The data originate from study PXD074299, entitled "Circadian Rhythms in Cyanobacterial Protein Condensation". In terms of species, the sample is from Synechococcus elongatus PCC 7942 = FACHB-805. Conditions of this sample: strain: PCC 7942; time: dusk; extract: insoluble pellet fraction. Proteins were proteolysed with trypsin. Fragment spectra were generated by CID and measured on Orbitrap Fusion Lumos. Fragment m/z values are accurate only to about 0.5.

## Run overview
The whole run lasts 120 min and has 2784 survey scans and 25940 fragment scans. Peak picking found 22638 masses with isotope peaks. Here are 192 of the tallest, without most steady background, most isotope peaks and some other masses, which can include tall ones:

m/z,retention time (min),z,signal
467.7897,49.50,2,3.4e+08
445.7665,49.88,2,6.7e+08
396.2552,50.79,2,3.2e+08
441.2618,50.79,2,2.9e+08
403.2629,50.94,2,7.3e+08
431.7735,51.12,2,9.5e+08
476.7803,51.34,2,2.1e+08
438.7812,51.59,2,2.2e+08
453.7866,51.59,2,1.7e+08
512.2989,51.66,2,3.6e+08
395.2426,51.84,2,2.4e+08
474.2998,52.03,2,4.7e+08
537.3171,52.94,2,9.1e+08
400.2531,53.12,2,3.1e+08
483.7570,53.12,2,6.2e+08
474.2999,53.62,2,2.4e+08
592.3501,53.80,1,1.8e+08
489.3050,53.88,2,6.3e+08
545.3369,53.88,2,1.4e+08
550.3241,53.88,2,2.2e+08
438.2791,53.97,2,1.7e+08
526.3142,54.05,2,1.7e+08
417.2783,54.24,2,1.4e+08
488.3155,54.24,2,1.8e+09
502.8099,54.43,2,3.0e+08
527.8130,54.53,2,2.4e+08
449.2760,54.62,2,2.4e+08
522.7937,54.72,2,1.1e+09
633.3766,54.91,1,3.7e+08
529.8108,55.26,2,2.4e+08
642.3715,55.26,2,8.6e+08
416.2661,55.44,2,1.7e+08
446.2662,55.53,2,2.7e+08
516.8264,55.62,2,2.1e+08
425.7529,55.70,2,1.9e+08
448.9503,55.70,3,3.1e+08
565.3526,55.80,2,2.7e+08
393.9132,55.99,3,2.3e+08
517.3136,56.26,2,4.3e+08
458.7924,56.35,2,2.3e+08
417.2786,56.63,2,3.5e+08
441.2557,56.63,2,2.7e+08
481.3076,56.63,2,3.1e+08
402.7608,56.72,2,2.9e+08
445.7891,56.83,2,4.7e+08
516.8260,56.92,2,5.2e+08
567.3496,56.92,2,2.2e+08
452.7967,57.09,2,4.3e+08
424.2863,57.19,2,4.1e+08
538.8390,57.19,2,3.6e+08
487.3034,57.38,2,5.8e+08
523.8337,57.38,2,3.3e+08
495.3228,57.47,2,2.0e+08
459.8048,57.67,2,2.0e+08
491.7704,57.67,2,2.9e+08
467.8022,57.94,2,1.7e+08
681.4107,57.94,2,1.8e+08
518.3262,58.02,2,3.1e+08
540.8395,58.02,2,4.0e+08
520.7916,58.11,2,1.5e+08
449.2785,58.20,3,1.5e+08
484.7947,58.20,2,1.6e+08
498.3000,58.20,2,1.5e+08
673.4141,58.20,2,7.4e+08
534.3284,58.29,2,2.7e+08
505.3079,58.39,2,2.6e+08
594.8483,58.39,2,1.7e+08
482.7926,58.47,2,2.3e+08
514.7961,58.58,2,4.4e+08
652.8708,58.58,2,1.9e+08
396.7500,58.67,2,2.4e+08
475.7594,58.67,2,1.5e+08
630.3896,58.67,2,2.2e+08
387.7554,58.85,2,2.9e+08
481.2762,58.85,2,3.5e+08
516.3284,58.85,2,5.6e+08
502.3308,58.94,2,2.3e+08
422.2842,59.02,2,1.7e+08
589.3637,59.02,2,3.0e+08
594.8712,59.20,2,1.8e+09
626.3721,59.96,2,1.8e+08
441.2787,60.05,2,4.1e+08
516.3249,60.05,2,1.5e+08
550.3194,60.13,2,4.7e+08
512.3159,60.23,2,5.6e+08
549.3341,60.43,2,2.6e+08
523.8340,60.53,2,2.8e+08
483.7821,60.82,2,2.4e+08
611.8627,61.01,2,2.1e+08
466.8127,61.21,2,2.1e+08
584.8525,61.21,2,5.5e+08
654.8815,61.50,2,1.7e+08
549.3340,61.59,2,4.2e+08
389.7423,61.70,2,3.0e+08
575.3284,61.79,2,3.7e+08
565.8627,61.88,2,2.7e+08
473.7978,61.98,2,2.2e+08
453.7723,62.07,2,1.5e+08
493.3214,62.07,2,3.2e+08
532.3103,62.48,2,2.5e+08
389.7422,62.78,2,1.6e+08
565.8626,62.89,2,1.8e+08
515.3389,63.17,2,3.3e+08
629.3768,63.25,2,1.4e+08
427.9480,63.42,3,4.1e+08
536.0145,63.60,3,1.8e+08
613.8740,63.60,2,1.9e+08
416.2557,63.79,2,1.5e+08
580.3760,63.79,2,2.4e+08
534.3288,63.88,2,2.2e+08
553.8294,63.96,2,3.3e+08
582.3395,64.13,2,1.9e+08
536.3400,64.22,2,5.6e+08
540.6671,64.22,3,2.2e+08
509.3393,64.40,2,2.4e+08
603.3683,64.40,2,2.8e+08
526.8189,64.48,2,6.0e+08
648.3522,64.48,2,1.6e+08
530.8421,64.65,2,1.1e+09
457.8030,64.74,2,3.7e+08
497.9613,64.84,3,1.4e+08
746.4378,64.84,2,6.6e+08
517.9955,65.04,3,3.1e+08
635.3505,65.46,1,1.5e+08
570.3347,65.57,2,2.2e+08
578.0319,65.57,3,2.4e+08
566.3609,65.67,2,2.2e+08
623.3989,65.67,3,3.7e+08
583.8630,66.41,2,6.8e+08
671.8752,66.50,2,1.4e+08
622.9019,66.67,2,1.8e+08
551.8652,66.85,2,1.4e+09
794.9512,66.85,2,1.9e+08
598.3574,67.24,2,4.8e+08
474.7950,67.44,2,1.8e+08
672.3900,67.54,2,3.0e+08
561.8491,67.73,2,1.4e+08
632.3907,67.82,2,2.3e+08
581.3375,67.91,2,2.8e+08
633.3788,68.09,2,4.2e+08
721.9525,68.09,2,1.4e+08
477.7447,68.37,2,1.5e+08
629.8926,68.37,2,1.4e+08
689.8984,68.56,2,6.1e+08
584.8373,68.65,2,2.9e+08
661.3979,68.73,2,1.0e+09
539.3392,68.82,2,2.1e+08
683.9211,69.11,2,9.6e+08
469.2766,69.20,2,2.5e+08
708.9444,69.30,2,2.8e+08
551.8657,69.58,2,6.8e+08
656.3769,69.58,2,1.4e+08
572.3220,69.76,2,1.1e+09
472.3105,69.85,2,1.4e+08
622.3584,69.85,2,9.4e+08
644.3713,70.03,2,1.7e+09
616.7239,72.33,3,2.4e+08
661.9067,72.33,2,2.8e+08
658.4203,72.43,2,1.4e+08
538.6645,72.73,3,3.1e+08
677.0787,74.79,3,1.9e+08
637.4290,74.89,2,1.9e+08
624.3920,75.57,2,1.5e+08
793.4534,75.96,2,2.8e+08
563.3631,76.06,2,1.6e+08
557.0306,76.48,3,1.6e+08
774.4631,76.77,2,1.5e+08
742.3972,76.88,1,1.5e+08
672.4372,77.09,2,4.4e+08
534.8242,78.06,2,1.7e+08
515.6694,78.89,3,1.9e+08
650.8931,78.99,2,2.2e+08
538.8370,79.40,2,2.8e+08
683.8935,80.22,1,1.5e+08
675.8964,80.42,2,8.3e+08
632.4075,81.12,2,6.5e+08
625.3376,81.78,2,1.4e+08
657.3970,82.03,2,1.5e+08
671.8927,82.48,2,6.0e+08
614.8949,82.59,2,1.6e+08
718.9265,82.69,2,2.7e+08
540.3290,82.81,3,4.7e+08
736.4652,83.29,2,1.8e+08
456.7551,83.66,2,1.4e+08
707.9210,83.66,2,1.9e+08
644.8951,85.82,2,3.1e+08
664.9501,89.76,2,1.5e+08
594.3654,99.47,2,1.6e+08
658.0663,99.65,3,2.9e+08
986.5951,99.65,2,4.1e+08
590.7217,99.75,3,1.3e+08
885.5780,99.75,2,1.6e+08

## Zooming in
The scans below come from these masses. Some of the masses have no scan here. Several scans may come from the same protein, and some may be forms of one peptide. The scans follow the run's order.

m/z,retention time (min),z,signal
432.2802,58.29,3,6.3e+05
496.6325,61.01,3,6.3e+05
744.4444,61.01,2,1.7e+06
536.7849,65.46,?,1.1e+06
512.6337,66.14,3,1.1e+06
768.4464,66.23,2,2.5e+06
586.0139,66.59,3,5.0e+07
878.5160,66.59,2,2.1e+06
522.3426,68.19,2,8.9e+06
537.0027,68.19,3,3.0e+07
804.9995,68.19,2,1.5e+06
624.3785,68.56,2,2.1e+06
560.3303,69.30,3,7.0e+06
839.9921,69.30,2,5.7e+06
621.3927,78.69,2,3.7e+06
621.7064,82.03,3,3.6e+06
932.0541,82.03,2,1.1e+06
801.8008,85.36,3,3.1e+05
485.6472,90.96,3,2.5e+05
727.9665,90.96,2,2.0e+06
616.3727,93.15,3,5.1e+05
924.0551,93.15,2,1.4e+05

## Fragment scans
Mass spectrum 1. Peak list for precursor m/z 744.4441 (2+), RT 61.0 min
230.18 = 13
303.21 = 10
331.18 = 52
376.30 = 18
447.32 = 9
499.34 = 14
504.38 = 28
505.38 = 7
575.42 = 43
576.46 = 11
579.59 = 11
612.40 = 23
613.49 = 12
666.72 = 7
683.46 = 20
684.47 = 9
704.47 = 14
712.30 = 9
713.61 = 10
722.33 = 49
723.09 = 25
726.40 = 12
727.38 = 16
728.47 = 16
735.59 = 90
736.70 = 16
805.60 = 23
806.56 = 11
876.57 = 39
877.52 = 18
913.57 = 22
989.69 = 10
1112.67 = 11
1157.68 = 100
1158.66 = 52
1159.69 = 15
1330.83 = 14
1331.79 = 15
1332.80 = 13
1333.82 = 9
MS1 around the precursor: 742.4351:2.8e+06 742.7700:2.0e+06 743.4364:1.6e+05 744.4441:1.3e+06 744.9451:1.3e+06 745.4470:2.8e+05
Peak assignments:
m/z 376.30: y1
m/z 447.32: y2
m/z 504.38: y3
m/z 575.42: y4
m/z 704.47: y5
m/z 805.60: y6
m/z 876.57: y7
m/z 989.69: y8
m/z 1157.68: y10
m/z 579.59: y10^2+
m/z 331.18: b1
m/z 499.34: b3
m/z 612.40: b4
m/z 683.46: b5
m/z 913.57: b7
m/z 1112.67: b10
m/z 303.21: a1
m/z 735.59: precursor-H2O^2+
m/z 505.38: y3 isotope
m/z 576.46: y4 isotope
m/z 613.49: b4 isotope
m/z 684.47: b5 isotope
m/z 806.56: y6 isotope
m/z 877.52: y7 isotope
m/z 1158.66: y10 isotope
Best match: (+229.16)-TPAIATEAGAK(+229.16)
Posterior probability: 0.99
Close rivals: none in contention
Protein: TPR repeat-containing protein Synpcc7942_0270 (Synpcc7942_0270, P42460)

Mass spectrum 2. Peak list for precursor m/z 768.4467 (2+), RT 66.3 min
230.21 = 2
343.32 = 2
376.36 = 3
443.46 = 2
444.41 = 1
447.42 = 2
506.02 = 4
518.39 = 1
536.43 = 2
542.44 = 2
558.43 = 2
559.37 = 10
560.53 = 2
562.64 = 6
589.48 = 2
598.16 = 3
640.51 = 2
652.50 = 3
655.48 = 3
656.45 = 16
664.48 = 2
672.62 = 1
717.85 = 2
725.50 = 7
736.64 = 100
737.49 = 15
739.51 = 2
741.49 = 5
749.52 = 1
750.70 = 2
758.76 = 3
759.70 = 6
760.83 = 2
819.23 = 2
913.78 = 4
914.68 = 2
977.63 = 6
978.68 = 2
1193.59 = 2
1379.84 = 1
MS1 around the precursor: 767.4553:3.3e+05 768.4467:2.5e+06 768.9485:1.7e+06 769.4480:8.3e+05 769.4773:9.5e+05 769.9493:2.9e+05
Peak assignments:
m/z 376.36: y1
m/z 447.42: y2
m/z 518.39: y3
m/z 589.48: y4
m/z 736.64: y5
m/z 977.63: y8
m/z 343.32: b1
m/z 559.37: b3
m/z 542.44: b3-NH3
m/z 759.70: precursor-H2O^2+
m/z 560.53: b3 isotope
m/z 737.49: y5 isotope
m/z 978.68: y8 isotope
Best match: (+229.16)-ITDGALM(+15.99)AAAK(+229.16)
Posterior probability: 0.99
Close rivals: none in contention
Protein: Chaperone protein ClpB 2 (clpB2, O34209)

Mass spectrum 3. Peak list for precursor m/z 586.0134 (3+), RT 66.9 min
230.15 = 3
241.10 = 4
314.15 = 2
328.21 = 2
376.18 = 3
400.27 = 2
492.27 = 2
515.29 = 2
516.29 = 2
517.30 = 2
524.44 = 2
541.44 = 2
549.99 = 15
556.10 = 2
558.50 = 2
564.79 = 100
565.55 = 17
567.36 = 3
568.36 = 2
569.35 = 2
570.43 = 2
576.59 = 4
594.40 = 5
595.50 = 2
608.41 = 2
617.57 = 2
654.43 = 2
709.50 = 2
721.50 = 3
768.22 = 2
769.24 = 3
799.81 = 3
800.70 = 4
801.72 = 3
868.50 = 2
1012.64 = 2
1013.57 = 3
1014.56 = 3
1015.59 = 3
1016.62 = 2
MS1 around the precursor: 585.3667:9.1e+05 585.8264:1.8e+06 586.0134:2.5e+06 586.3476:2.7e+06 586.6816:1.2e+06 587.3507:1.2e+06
Peak assignments:
m/z 376.18: y1
m/z 594.40: y3
m/z 709.50: y4
m/z 524.44: b5^2+
m/z 595.50: y3 isotope
Best match: (+229.16)-M(+15.99)K(+229.16)ELADAFK(+229.16)
Posterior probability: 0.90
Close rivals: none in contention
Protein: Nucleoid-associated protein Synpcc7942_0464 (Synpcc7942_0464, Q8GMT0)

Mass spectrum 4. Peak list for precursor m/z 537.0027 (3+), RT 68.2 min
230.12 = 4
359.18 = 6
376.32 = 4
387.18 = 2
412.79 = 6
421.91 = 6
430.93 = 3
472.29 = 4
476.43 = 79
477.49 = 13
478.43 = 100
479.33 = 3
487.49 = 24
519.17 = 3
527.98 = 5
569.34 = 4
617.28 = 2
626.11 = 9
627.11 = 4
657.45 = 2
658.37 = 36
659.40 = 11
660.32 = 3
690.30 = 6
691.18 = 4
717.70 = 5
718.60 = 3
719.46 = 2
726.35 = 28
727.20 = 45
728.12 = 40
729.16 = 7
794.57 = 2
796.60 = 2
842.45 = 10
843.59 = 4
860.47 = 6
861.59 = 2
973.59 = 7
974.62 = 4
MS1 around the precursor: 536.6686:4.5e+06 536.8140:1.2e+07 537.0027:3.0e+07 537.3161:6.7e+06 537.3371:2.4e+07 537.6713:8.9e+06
Peak assignments:
m/z 376.32: y1
m/z 476.43: y4^2+
m/z 569.34: y6^2+
m/z 626.11: y7^2+
m/z 359.18: b1
m/z 472.29: b2
m/z 658.37: b4
m/z 659.40: b4 isotope
Best match: (+229.16)-ELADAFK(+229.16)K(+229.16)
Posterior probability: 0.99
Close rivals: none in contention
Protein: Nucleoid-associated protein Synpcc7942_0464 (Synpcc7942_0464, Q8GMT0)

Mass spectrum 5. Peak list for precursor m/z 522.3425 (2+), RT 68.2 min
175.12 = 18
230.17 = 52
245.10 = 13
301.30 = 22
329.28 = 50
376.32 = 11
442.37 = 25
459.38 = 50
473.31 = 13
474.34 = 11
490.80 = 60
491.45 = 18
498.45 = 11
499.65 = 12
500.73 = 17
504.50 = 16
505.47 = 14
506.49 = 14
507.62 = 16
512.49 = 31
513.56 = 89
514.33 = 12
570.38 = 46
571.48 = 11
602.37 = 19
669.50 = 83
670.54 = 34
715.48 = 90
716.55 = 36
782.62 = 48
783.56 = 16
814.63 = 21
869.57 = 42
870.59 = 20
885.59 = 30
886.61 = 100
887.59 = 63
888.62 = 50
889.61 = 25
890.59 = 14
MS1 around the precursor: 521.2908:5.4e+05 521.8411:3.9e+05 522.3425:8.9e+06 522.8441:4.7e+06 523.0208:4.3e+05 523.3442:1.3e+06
Peak assignments:
m/z 175.12: y1
m/z 474.34: y4
m/z 602.37: y5
m/z 715.48: y6
m/z 329.28: b1
m/z 442.37: b2
m/z 570.38: b3
m/z 669.50: b4
m/z 782.62: b5
m/z 869.57: b6
m/z 245.10: y2-NH3
m/z 301.30: a1
m/z 513.56: precursor-H2O^2+
m/z 571.48: b3 isotope
m/z 670.54: b4 isotope
m/z 716.55: y6 isotope
m/z 783.56: b5 isotope
m/z 870.59: b6 isotope
Best match: (+229.16)-VIQVLSR
Posterior probability: 0.99
Close rivals: none in contention
Protein: Chaperone protein ClpB 2 (clpB2, O34209)

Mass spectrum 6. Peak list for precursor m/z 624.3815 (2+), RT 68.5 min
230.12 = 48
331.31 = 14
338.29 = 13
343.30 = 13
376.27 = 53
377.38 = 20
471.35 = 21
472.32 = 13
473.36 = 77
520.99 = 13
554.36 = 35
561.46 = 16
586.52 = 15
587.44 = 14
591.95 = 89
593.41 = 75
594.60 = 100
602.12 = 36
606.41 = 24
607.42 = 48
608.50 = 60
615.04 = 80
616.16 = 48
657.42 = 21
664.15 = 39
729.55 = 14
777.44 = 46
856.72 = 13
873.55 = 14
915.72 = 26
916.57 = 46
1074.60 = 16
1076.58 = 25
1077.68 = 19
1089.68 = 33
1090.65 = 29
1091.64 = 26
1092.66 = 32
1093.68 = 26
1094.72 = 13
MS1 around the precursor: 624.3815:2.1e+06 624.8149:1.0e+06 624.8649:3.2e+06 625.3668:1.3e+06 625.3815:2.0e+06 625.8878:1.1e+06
Peak assignments:
m/z 664.15: y6
m/z 777.44: y7
m/z 343.30: b1
m/z 471.35: b2
m/z 615.04: precursor-H2O^2+
Best match: (+229.16)-LQLSSITTR
Posterior probability: 0.95
Close rivals: none in contention
Protein: 16S rRNA (cytosine(967)-C(5))-methyltransferase (Synpcc7942_0962, Q31PM7)

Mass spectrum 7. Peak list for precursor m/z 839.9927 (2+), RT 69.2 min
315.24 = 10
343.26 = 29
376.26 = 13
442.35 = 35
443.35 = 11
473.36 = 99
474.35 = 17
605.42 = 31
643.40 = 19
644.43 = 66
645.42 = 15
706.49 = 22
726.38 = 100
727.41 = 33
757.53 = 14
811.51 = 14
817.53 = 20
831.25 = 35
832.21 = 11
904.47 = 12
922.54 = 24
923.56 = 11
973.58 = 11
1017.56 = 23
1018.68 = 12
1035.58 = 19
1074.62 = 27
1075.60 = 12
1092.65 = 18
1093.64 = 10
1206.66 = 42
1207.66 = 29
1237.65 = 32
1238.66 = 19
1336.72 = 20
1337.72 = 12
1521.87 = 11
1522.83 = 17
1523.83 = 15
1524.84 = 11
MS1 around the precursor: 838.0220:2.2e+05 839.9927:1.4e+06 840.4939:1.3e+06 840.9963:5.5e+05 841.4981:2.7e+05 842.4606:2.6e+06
Peak assignments:
m/z 376.26: y1
m/z 473.36: y2
m/z 644.43: y4
m/z 757.53: y5
m/z 973.58: y7
m/z 1074.62: y8
m/z 1237.65: y9
m/z 1336.72: y10
m/z 343.26: b1
m/z 442.35: b2
m/z 605.42: b3
m/z 706.49: b4
m/z 922.54: b6
m/z 1035.58: b7
m/z 1092.65: b8
m/z 1206.66: b9
m/z 817.53: b5-H2O
m/z 904.47: b6-H2O
m/z 1017.56: b7-H2O
m/z 315.24: a1
m/z 831.25: precursor-H2O^2+
m/z 443.35: b2 isotope
m/z 474.35: y2 isotope
m/z 645.42: y4 isotope
m/z 923.56: b6 isotope
m/z 1018.68: b7-H2O isotope
m/z 1075.60: y8 isotope
m/z 1093.64: b8 isotope
m/z 1207.66: b9 isotope
m/z 1238.66: y9 isotope
m/z 1337.72: y10 isotope
Best match: (+229.16)-LVYTESIGNPK(+229.16)
Posterior probability: 0.99
Close rivals: none in contention
Protein: O-acetylhomoserine/O-acetylserine sulfhydrylase (Synpcc7942_0370, Q31RB7)

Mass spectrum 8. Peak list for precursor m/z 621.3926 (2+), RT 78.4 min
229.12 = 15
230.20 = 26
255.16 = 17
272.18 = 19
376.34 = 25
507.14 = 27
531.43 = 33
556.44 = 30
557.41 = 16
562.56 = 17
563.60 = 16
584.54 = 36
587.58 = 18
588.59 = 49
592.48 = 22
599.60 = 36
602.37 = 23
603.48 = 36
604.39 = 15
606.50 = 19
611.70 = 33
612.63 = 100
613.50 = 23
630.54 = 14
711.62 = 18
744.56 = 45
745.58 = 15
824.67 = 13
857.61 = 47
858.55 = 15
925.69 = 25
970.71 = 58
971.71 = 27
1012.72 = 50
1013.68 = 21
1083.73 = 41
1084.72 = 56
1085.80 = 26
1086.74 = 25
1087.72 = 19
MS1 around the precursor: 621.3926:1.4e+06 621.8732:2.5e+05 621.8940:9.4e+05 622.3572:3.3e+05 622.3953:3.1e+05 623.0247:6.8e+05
Peak assignments:
m/z 272.18: y2
m/z 711.62: y6
m/z 824.67: y7
m/z 925.69: y8
m/z 531.43: b3
m/z 630.54: b4
m/z 744.56: b5
m/z 857.61: b6
m/z 970.71: b7
m/z 255.16: y2-NH3
m/z 612.63: precursor-H2O^2+
m/z 745.58: b5 isotope
m/z 858.55: b6 isotope
m/z 971.71: b7 isotope
Best match: (+229.16)-STLVNLIPR
Posterior probability: 0.99
Close rivals: none in contention
Protein: ATPase (Synpcc7942_0082, Q31S55)

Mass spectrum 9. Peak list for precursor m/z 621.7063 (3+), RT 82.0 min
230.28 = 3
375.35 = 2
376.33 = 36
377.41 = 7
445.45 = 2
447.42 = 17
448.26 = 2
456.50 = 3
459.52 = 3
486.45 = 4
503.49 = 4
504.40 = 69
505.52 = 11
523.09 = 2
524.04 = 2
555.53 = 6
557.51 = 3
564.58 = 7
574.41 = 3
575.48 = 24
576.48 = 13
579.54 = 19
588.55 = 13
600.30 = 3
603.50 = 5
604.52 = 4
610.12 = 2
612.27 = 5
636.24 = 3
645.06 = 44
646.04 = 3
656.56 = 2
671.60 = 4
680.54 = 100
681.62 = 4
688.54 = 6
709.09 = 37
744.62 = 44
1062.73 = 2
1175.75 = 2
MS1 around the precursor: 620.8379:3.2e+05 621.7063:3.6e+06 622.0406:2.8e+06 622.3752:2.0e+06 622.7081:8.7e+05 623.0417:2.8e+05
Peak assignments:
m/z 376.33: y1
m/z 447.42: y2
m/z 504.40: y3
m/z 575.48: y4
m/z 688.54: y5
m/z 456.50: b2
m/z 656.56: b4
m/z 1062.73: b8
m/z 1175.75: b9
m/z 588.55: b9^2+
m/z 645.06: b10^2+
m/z 680.54: b11^2+
m/z 709.09: b12^2+
m/z 744.62: b13^2+
m/z 486.45: y3-H2O
m/z 557.51: y4-H2O
m/z 523.09: b8-H2O^2+
m/z 579.54: b9-H2O^2+
m/z 377.41: y1 isotope
m/z 448.26: y2 isotope
m/z 505.52: y3 isotope
Best match: (+229.16)-LISLDM(+15.99)GSLIAGAK(+229.16)
Posterior probability: 0.99
Close rivals: none in contention
Protein: Chaperone protein ClpB 2 (clpB2, O34209)

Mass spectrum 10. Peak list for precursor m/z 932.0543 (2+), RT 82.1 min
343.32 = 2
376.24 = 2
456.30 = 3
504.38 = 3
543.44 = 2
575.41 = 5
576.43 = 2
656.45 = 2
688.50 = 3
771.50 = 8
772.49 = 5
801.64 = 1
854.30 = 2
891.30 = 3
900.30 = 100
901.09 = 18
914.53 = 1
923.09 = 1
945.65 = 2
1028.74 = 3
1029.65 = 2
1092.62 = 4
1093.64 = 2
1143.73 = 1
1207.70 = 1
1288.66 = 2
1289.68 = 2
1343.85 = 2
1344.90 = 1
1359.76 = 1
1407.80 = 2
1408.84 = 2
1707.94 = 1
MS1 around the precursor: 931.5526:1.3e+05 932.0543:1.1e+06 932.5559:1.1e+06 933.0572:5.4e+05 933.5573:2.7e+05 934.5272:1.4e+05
Same neutral mass as scan 9, in a different charge state and at about the same time. Shared peaks include that scan's b2, b4, y3, y4 and y5.
Peak assignments:
m/z 504.38: y3
m/z 575.41: y4
m/z 688.50: y5
m/z 801.64: y6
m/z 1092.62: y9
m/z 1407.80: y12
m/z 343.32: b1
m/z 456.30: b2
m/z 543.44: b3
m/z 656.45: b4
m/z 771.50: b5
m/z 1359.76: b11
m/z 576.43: y4 isotope
m/z 772.49: b5 isotope
m/z 1093.64: y9 isotope
m/z 1408.84: y12 isotope
Best match: (+229.16)-LISLDM(+15.99)GSLIAGAK(+229.16)
Posterior probability: 0.99
Close rivals: none in contention
Protein: Chaperone protein ClpB 2 (clpB2, O34209)

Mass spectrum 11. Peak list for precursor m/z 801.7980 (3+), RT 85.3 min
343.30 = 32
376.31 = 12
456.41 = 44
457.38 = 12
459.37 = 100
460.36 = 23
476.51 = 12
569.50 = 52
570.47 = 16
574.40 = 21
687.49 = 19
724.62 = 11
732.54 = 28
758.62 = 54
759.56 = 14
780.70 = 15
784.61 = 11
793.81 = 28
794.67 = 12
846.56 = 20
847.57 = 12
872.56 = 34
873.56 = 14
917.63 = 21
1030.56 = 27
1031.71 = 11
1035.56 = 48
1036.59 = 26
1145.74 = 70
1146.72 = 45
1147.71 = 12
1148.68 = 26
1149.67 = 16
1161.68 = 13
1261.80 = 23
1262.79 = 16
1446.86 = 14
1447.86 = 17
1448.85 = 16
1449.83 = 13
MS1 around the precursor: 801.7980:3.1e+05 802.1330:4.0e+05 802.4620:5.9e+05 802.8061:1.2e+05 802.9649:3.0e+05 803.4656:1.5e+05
Peak assignments:
m/z 376.31: y1
m/z 1030.56: y18^2+
m/z 343.30: b4^2+
m/z 1446.86: b11
m/z 780.70: b12^2+
Best match: (+229.16)-DPSRPIGSFLFLGPTGVGK(+229.16)
Posterior probability: 0.90
Close rivals: none in contention
Protein: Chaperone protein ClpB 2 (clpB2, O34209)

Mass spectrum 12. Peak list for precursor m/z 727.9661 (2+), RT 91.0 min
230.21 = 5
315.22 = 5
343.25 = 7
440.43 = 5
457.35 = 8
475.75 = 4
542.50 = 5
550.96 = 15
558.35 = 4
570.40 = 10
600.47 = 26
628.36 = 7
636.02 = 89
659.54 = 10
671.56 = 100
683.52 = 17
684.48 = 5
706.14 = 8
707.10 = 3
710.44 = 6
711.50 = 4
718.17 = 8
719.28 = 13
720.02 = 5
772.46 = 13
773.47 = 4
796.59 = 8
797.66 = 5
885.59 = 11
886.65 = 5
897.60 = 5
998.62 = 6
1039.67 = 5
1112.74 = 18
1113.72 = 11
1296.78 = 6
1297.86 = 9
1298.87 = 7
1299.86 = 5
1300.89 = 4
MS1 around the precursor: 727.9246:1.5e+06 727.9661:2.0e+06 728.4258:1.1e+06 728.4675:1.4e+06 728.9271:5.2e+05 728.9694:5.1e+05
Peak assignments:
m/z 558.35: y5
m/z 659.54: y6
m/z 772.46: y7
m/z 885.59: y8
m/z 998.62: y9
m/z 1112.74: y10
m/z 343.25: b1
m/z 457.35: b2
m/z 570.40: b3
m/z 683.52: b4
m/z 796.59: b5
m/z 897.60: b6
m/z 1039.67: b8
m/z 440.43: b2-NH3
m/z 315.22: a1
m/z 542.50: a3
m/z 719.28: precursor-H2O^2+
m/z 684.48: b4 isotope
m/z 773.47: y7 isotope
m/z 797.66: b5 isotope
m/z 886.65: y8 isotope
m/z 1113.72: y10 isotope
Best match: (+229.16)-INLLLTAAQLR
Posterior probability: 0.99
Close rivals: none in contention
Protein: DUF3084 domain-containing protein (Synpcc7942_0128, Q31S09)

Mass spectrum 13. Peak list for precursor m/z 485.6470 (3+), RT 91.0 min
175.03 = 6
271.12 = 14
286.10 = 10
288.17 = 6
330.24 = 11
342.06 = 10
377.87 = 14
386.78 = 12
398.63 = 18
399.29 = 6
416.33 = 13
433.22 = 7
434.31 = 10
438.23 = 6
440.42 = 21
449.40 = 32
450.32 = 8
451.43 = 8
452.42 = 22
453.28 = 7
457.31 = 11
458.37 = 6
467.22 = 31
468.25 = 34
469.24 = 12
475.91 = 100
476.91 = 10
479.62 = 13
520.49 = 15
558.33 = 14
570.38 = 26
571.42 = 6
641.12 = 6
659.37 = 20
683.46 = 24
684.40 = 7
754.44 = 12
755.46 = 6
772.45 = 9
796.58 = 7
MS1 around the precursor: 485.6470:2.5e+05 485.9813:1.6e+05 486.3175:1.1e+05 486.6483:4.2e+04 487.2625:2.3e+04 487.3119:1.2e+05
The same neutral mass as scan 12, at another charge and at about the same time. The peaks in common include that scan's b2, b3, b4, b5, y5, y6 and y7.
Peak assignments:
m/z 175.03: y1
m/z 288.17: y2
m/z 416.33: y3
m/z 558.33: y5
m/z 659.37: y6
m/z 330.24: y6^2+
m/z 772.45: y7
m/z 386.78: y7^2+
m/z 457.31: b2
m/z 570.38: b3
m/z 683.46: b4
m/z 796.58: b5
m/z 398.63: b5^2+
m/z 449.40: b6^2+
m/z 520.49: b8^2+
m/z 641.12: b10^2+
m/z 754.44: y7-H2O
m/z 377.87: y7-H2O^2+
m/z 434.31: y8-H2O^2+
m/z 440.42: b6-H2O^2+
m/z 475.91: b7-H2O^2+
m/z 479.62: precursor-H2O^3+
m/z 571.42: b3 isotope
m/z 684.40: b4 isotope
Best match: (+229.16)-INLLLTAAQLR
Posterior probability: 0.99
Close rivals: none in contention
Protein: DUF3084 domain-containing protein (Synpcc7942_0128, Q31S09)

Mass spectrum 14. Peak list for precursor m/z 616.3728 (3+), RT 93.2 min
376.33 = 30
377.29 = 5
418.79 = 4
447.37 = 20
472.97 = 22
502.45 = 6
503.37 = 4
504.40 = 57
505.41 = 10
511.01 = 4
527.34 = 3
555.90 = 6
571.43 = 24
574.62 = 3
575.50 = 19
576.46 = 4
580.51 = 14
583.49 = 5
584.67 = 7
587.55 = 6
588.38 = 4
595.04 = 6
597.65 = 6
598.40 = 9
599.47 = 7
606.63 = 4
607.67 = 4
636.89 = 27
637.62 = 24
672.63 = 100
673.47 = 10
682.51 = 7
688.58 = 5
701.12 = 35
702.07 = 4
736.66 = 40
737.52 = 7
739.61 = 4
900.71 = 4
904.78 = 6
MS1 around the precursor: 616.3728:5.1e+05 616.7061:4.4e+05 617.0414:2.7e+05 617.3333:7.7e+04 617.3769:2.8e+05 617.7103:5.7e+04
Against scan 10, this peptide measures about 16.00 Da lighter. The peaks in common include scan 10's y3, y4 and y5.
Peak assignments:
m/z 376.33: y1
m/z 447.37: y2
m/z 504.40: y3
m/z 575.50: y4
m/z 688.58: y5
m/z 580.51: b9^2+
m/z 636.89: b10^2+
m/z 672.63: b11^2+
m/z 701.12: b12^2+
m/z 736.66: b13^2+
m/z 571.43: b9-H2O^2+
m/z 377.29: y1 isotope
m/z 505.41: y3 isotope
m/z 576.46: y4 isotope
Best match: (+229.16)-LISLDMGSLIAGAK(+229.16)
Posterior probability: 0.90
Close rivals: none in contention
Protein: Chaperone protein ClpB 2 (clpB2, O34209)

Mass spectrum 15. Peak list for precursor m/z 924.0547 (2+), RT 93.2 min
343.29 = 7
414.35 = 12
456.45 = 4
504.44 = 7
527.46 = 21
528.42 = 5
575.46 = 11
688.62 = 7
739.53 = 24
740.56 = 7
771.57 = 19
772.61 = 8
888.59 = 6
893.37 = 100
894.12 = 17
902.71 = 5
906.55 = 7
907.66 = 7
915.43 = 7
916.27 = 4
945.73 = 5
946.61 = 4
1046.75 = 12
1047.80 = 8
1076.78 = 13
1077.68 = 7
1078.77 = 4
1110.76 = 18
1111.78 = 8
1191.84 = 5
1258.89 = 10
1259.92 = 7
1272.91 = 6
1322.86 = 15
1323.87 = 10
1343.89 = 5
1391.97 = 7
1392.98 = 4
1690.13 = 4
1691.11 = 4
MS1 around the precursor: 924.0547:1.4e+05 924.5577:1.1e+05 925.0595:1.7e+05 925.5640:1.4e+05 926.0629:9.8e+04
The same neutral mass as scan 14, at another charge and at about the same time. The peaks in common include scan 14's y3, y4 and y5.
Peak assignments:
m/z 504.44: y3
m/z 575.46: y4
m/z 688.62: y5
m/z 888.59: y7
m/z 945.73: y8
m/z 1076.78: y9
m/z 1191.84: y10
m/z 1391.97: y12
m/z 343.29: b1
m/z 456.45: b2
m/z 771.57: b5
m/z 902.71: b6
m/z 1046.75: b8
m/z 1272.91: b10
m/z 1343.89: b11
m/z 772.61: b5 isotope
m/z 946.61: y8 isotope
m/z 1047.80: b8 isotope
m/z 1077.68: y9 isotope
m/z 1392.98: y12 isotope
Best match: (+229.16)-LISLDMGSLIAGAK(+229.16)
Posterior probability: 0.99
Close rivals: none in contention
Protein: Chaperone protein ClpB 2 (clpB2, O34209)

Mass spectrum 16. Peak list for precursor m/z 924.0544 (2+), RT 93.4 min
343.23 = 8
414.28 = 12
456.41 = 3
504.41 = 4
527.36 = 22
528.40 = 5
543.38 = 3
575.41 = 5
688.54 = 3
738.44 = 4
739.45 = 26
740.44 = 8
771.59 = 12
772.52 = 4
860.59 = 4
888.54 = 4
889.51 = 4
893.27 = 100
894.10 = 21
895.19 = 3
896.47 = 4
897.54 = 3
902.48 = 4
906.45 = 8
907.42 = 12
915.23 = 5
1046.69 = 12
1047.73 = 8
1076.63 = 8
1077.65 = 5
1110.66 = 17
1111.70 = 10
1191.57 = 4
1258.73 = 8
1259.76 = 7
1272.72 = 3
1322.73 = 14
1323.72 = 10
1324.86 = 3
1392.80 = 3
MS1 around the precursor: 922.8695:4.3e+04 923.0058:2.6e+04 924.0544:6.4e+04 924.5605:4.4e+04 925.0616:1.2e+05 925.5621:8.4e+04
Same precursor as scan 15 and at about the same time. Recurring here: scan 15's b8, b10, y3, y4, y5, y7, y9 and y10.
Peak assignments:
m/z 504.41: y3
m/z 575.41: y4
m/z 688.54: y5
m/z 888.54: y7
m/z 1076.63: y9
m/z 1191.57: y10
m/z 343.23: b1
m/z 456.41: b2
m/z 543.38: b3
m/z 771.59: b5
m/z 902.48: b6
m/z 1046.69: b8
m/z 1272.72: b10
m/z 915.23: precursor-H2O^2+
m/z 772.52: b5 isotope
m/z 1047.73: b8 isotope
m/z 1077.65: y9 isotope
Best match: (+229.16)-LISLDMGSLIAGAK(+229.16)
Posterior probability: 0.90
Close rivals: none in contention
Protein: Chaperone protein ClpB 2 (clpB2, O34209)

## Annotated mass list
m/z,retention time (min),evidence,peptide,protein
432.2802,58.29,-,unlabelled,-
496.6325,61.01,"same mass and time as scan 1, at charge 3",(+229.16)-TPAIATEAGAK(+229.16),Synpcc7942_0270
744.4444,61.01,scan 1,(+229.16)-TPAIATEAGAK(+229.16),Synpcc7942_0270
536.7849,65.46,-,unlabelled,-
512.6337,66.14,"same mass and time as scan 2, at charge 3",(+229.16)-ITDGALM(+15.99)AAAK(+229.16),clpB2
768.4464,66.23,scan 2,(+229.16)-ITDGALM(+15.99)AAAK(+229.16),clpB2
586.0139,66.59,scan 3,(+229.16)-M(+15.99)K(+229.16)ELADAFK(+229.16),Synpcc7942_0464
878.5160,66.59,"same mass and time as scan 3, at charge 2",(+229.16)-M(+15.99)K(+229.16)ELADAFK(+229.16),Synpcc7942_0464
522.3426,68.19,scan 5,(+229.16)-VIQVLSR,clpB2
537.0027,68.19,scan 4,(+229.16)-ELADAFK(+229.16)K(+229.16),Synpcc7942_0464
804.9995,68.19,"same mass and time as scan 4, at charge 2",(+229.16)-ELADAFK(+229.16)K(+229.16),Synpcc7942_0464
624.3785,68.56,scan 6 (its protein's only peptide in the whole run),(+229.16)-LQLSSITTR,16S rRNA (cytosine(967)-C(5))-methyltransferase (Q31PM7) (rests on one peptide)
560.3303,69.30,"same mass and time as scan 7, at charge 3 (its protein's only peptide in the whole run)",(+229.16)-LVYTESIGNPK(+229.16),O-acetylhomoserine/O-acetylserine sulfhydrylase (Q31RB7) (rests on one peptide)
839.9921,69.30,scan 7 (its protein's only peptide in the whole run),(+229.16)-LVYTESIGNPK(+229.16),O-acetylhomoserine/O-acetylserine sulfhydrylase (Q31RB7) (rests on one peptide)
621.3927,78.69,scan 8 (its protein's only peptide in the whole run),(+229.16)-STLVNLIPR,ATPase (Q31S55) (rests on one peptide)
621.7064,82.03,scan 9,(+229.16)-LISLDM(+15.99)GSLIAGAK(+229.16),clpB2
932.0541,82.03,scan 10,(+229.16)-LISLDM(+15.99)GSLIAGAK(+229.16),clpB2
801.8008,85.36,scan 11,(+229.16)-DPSRPIGSFLFLGPTGVGK(+229.16),clpB2
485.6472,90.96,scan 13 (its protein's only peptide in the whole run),(+229.16)-INLLLTAAQLR,DUF3084 domain-containing protein (Q31S09) (rests on one peptide)
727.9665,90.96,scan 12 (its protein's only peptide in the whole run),(+229.16)-INLLLTAAQLR,DUF3084 domain-containing protein (Q31S09) (rests on one peptide)
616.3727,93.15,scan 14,(+229.16)-LISLDMGSLIAGAK(+229.16),clpB2
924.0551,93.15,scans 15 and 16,(+229.16)-LISLDMGSLIAGAK(+229.16),clpB2

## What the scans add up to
- Scans 2, 5, 9, 10, 11, 14, 15 and 16: 4 peptides of Chaperone protein ClpB 2 (clpB2, O34209). These scans cover residues 194-200, 241-254, 371-381 and 605-623 of its 895 residues.
- Scans 3 and 4: 2 peptides of Nucleoid-associated protein Synpcc7942_0464 (Synpcc7942_0464, Q8GMT0). These scans cover residues 13-22 of its 113 residues.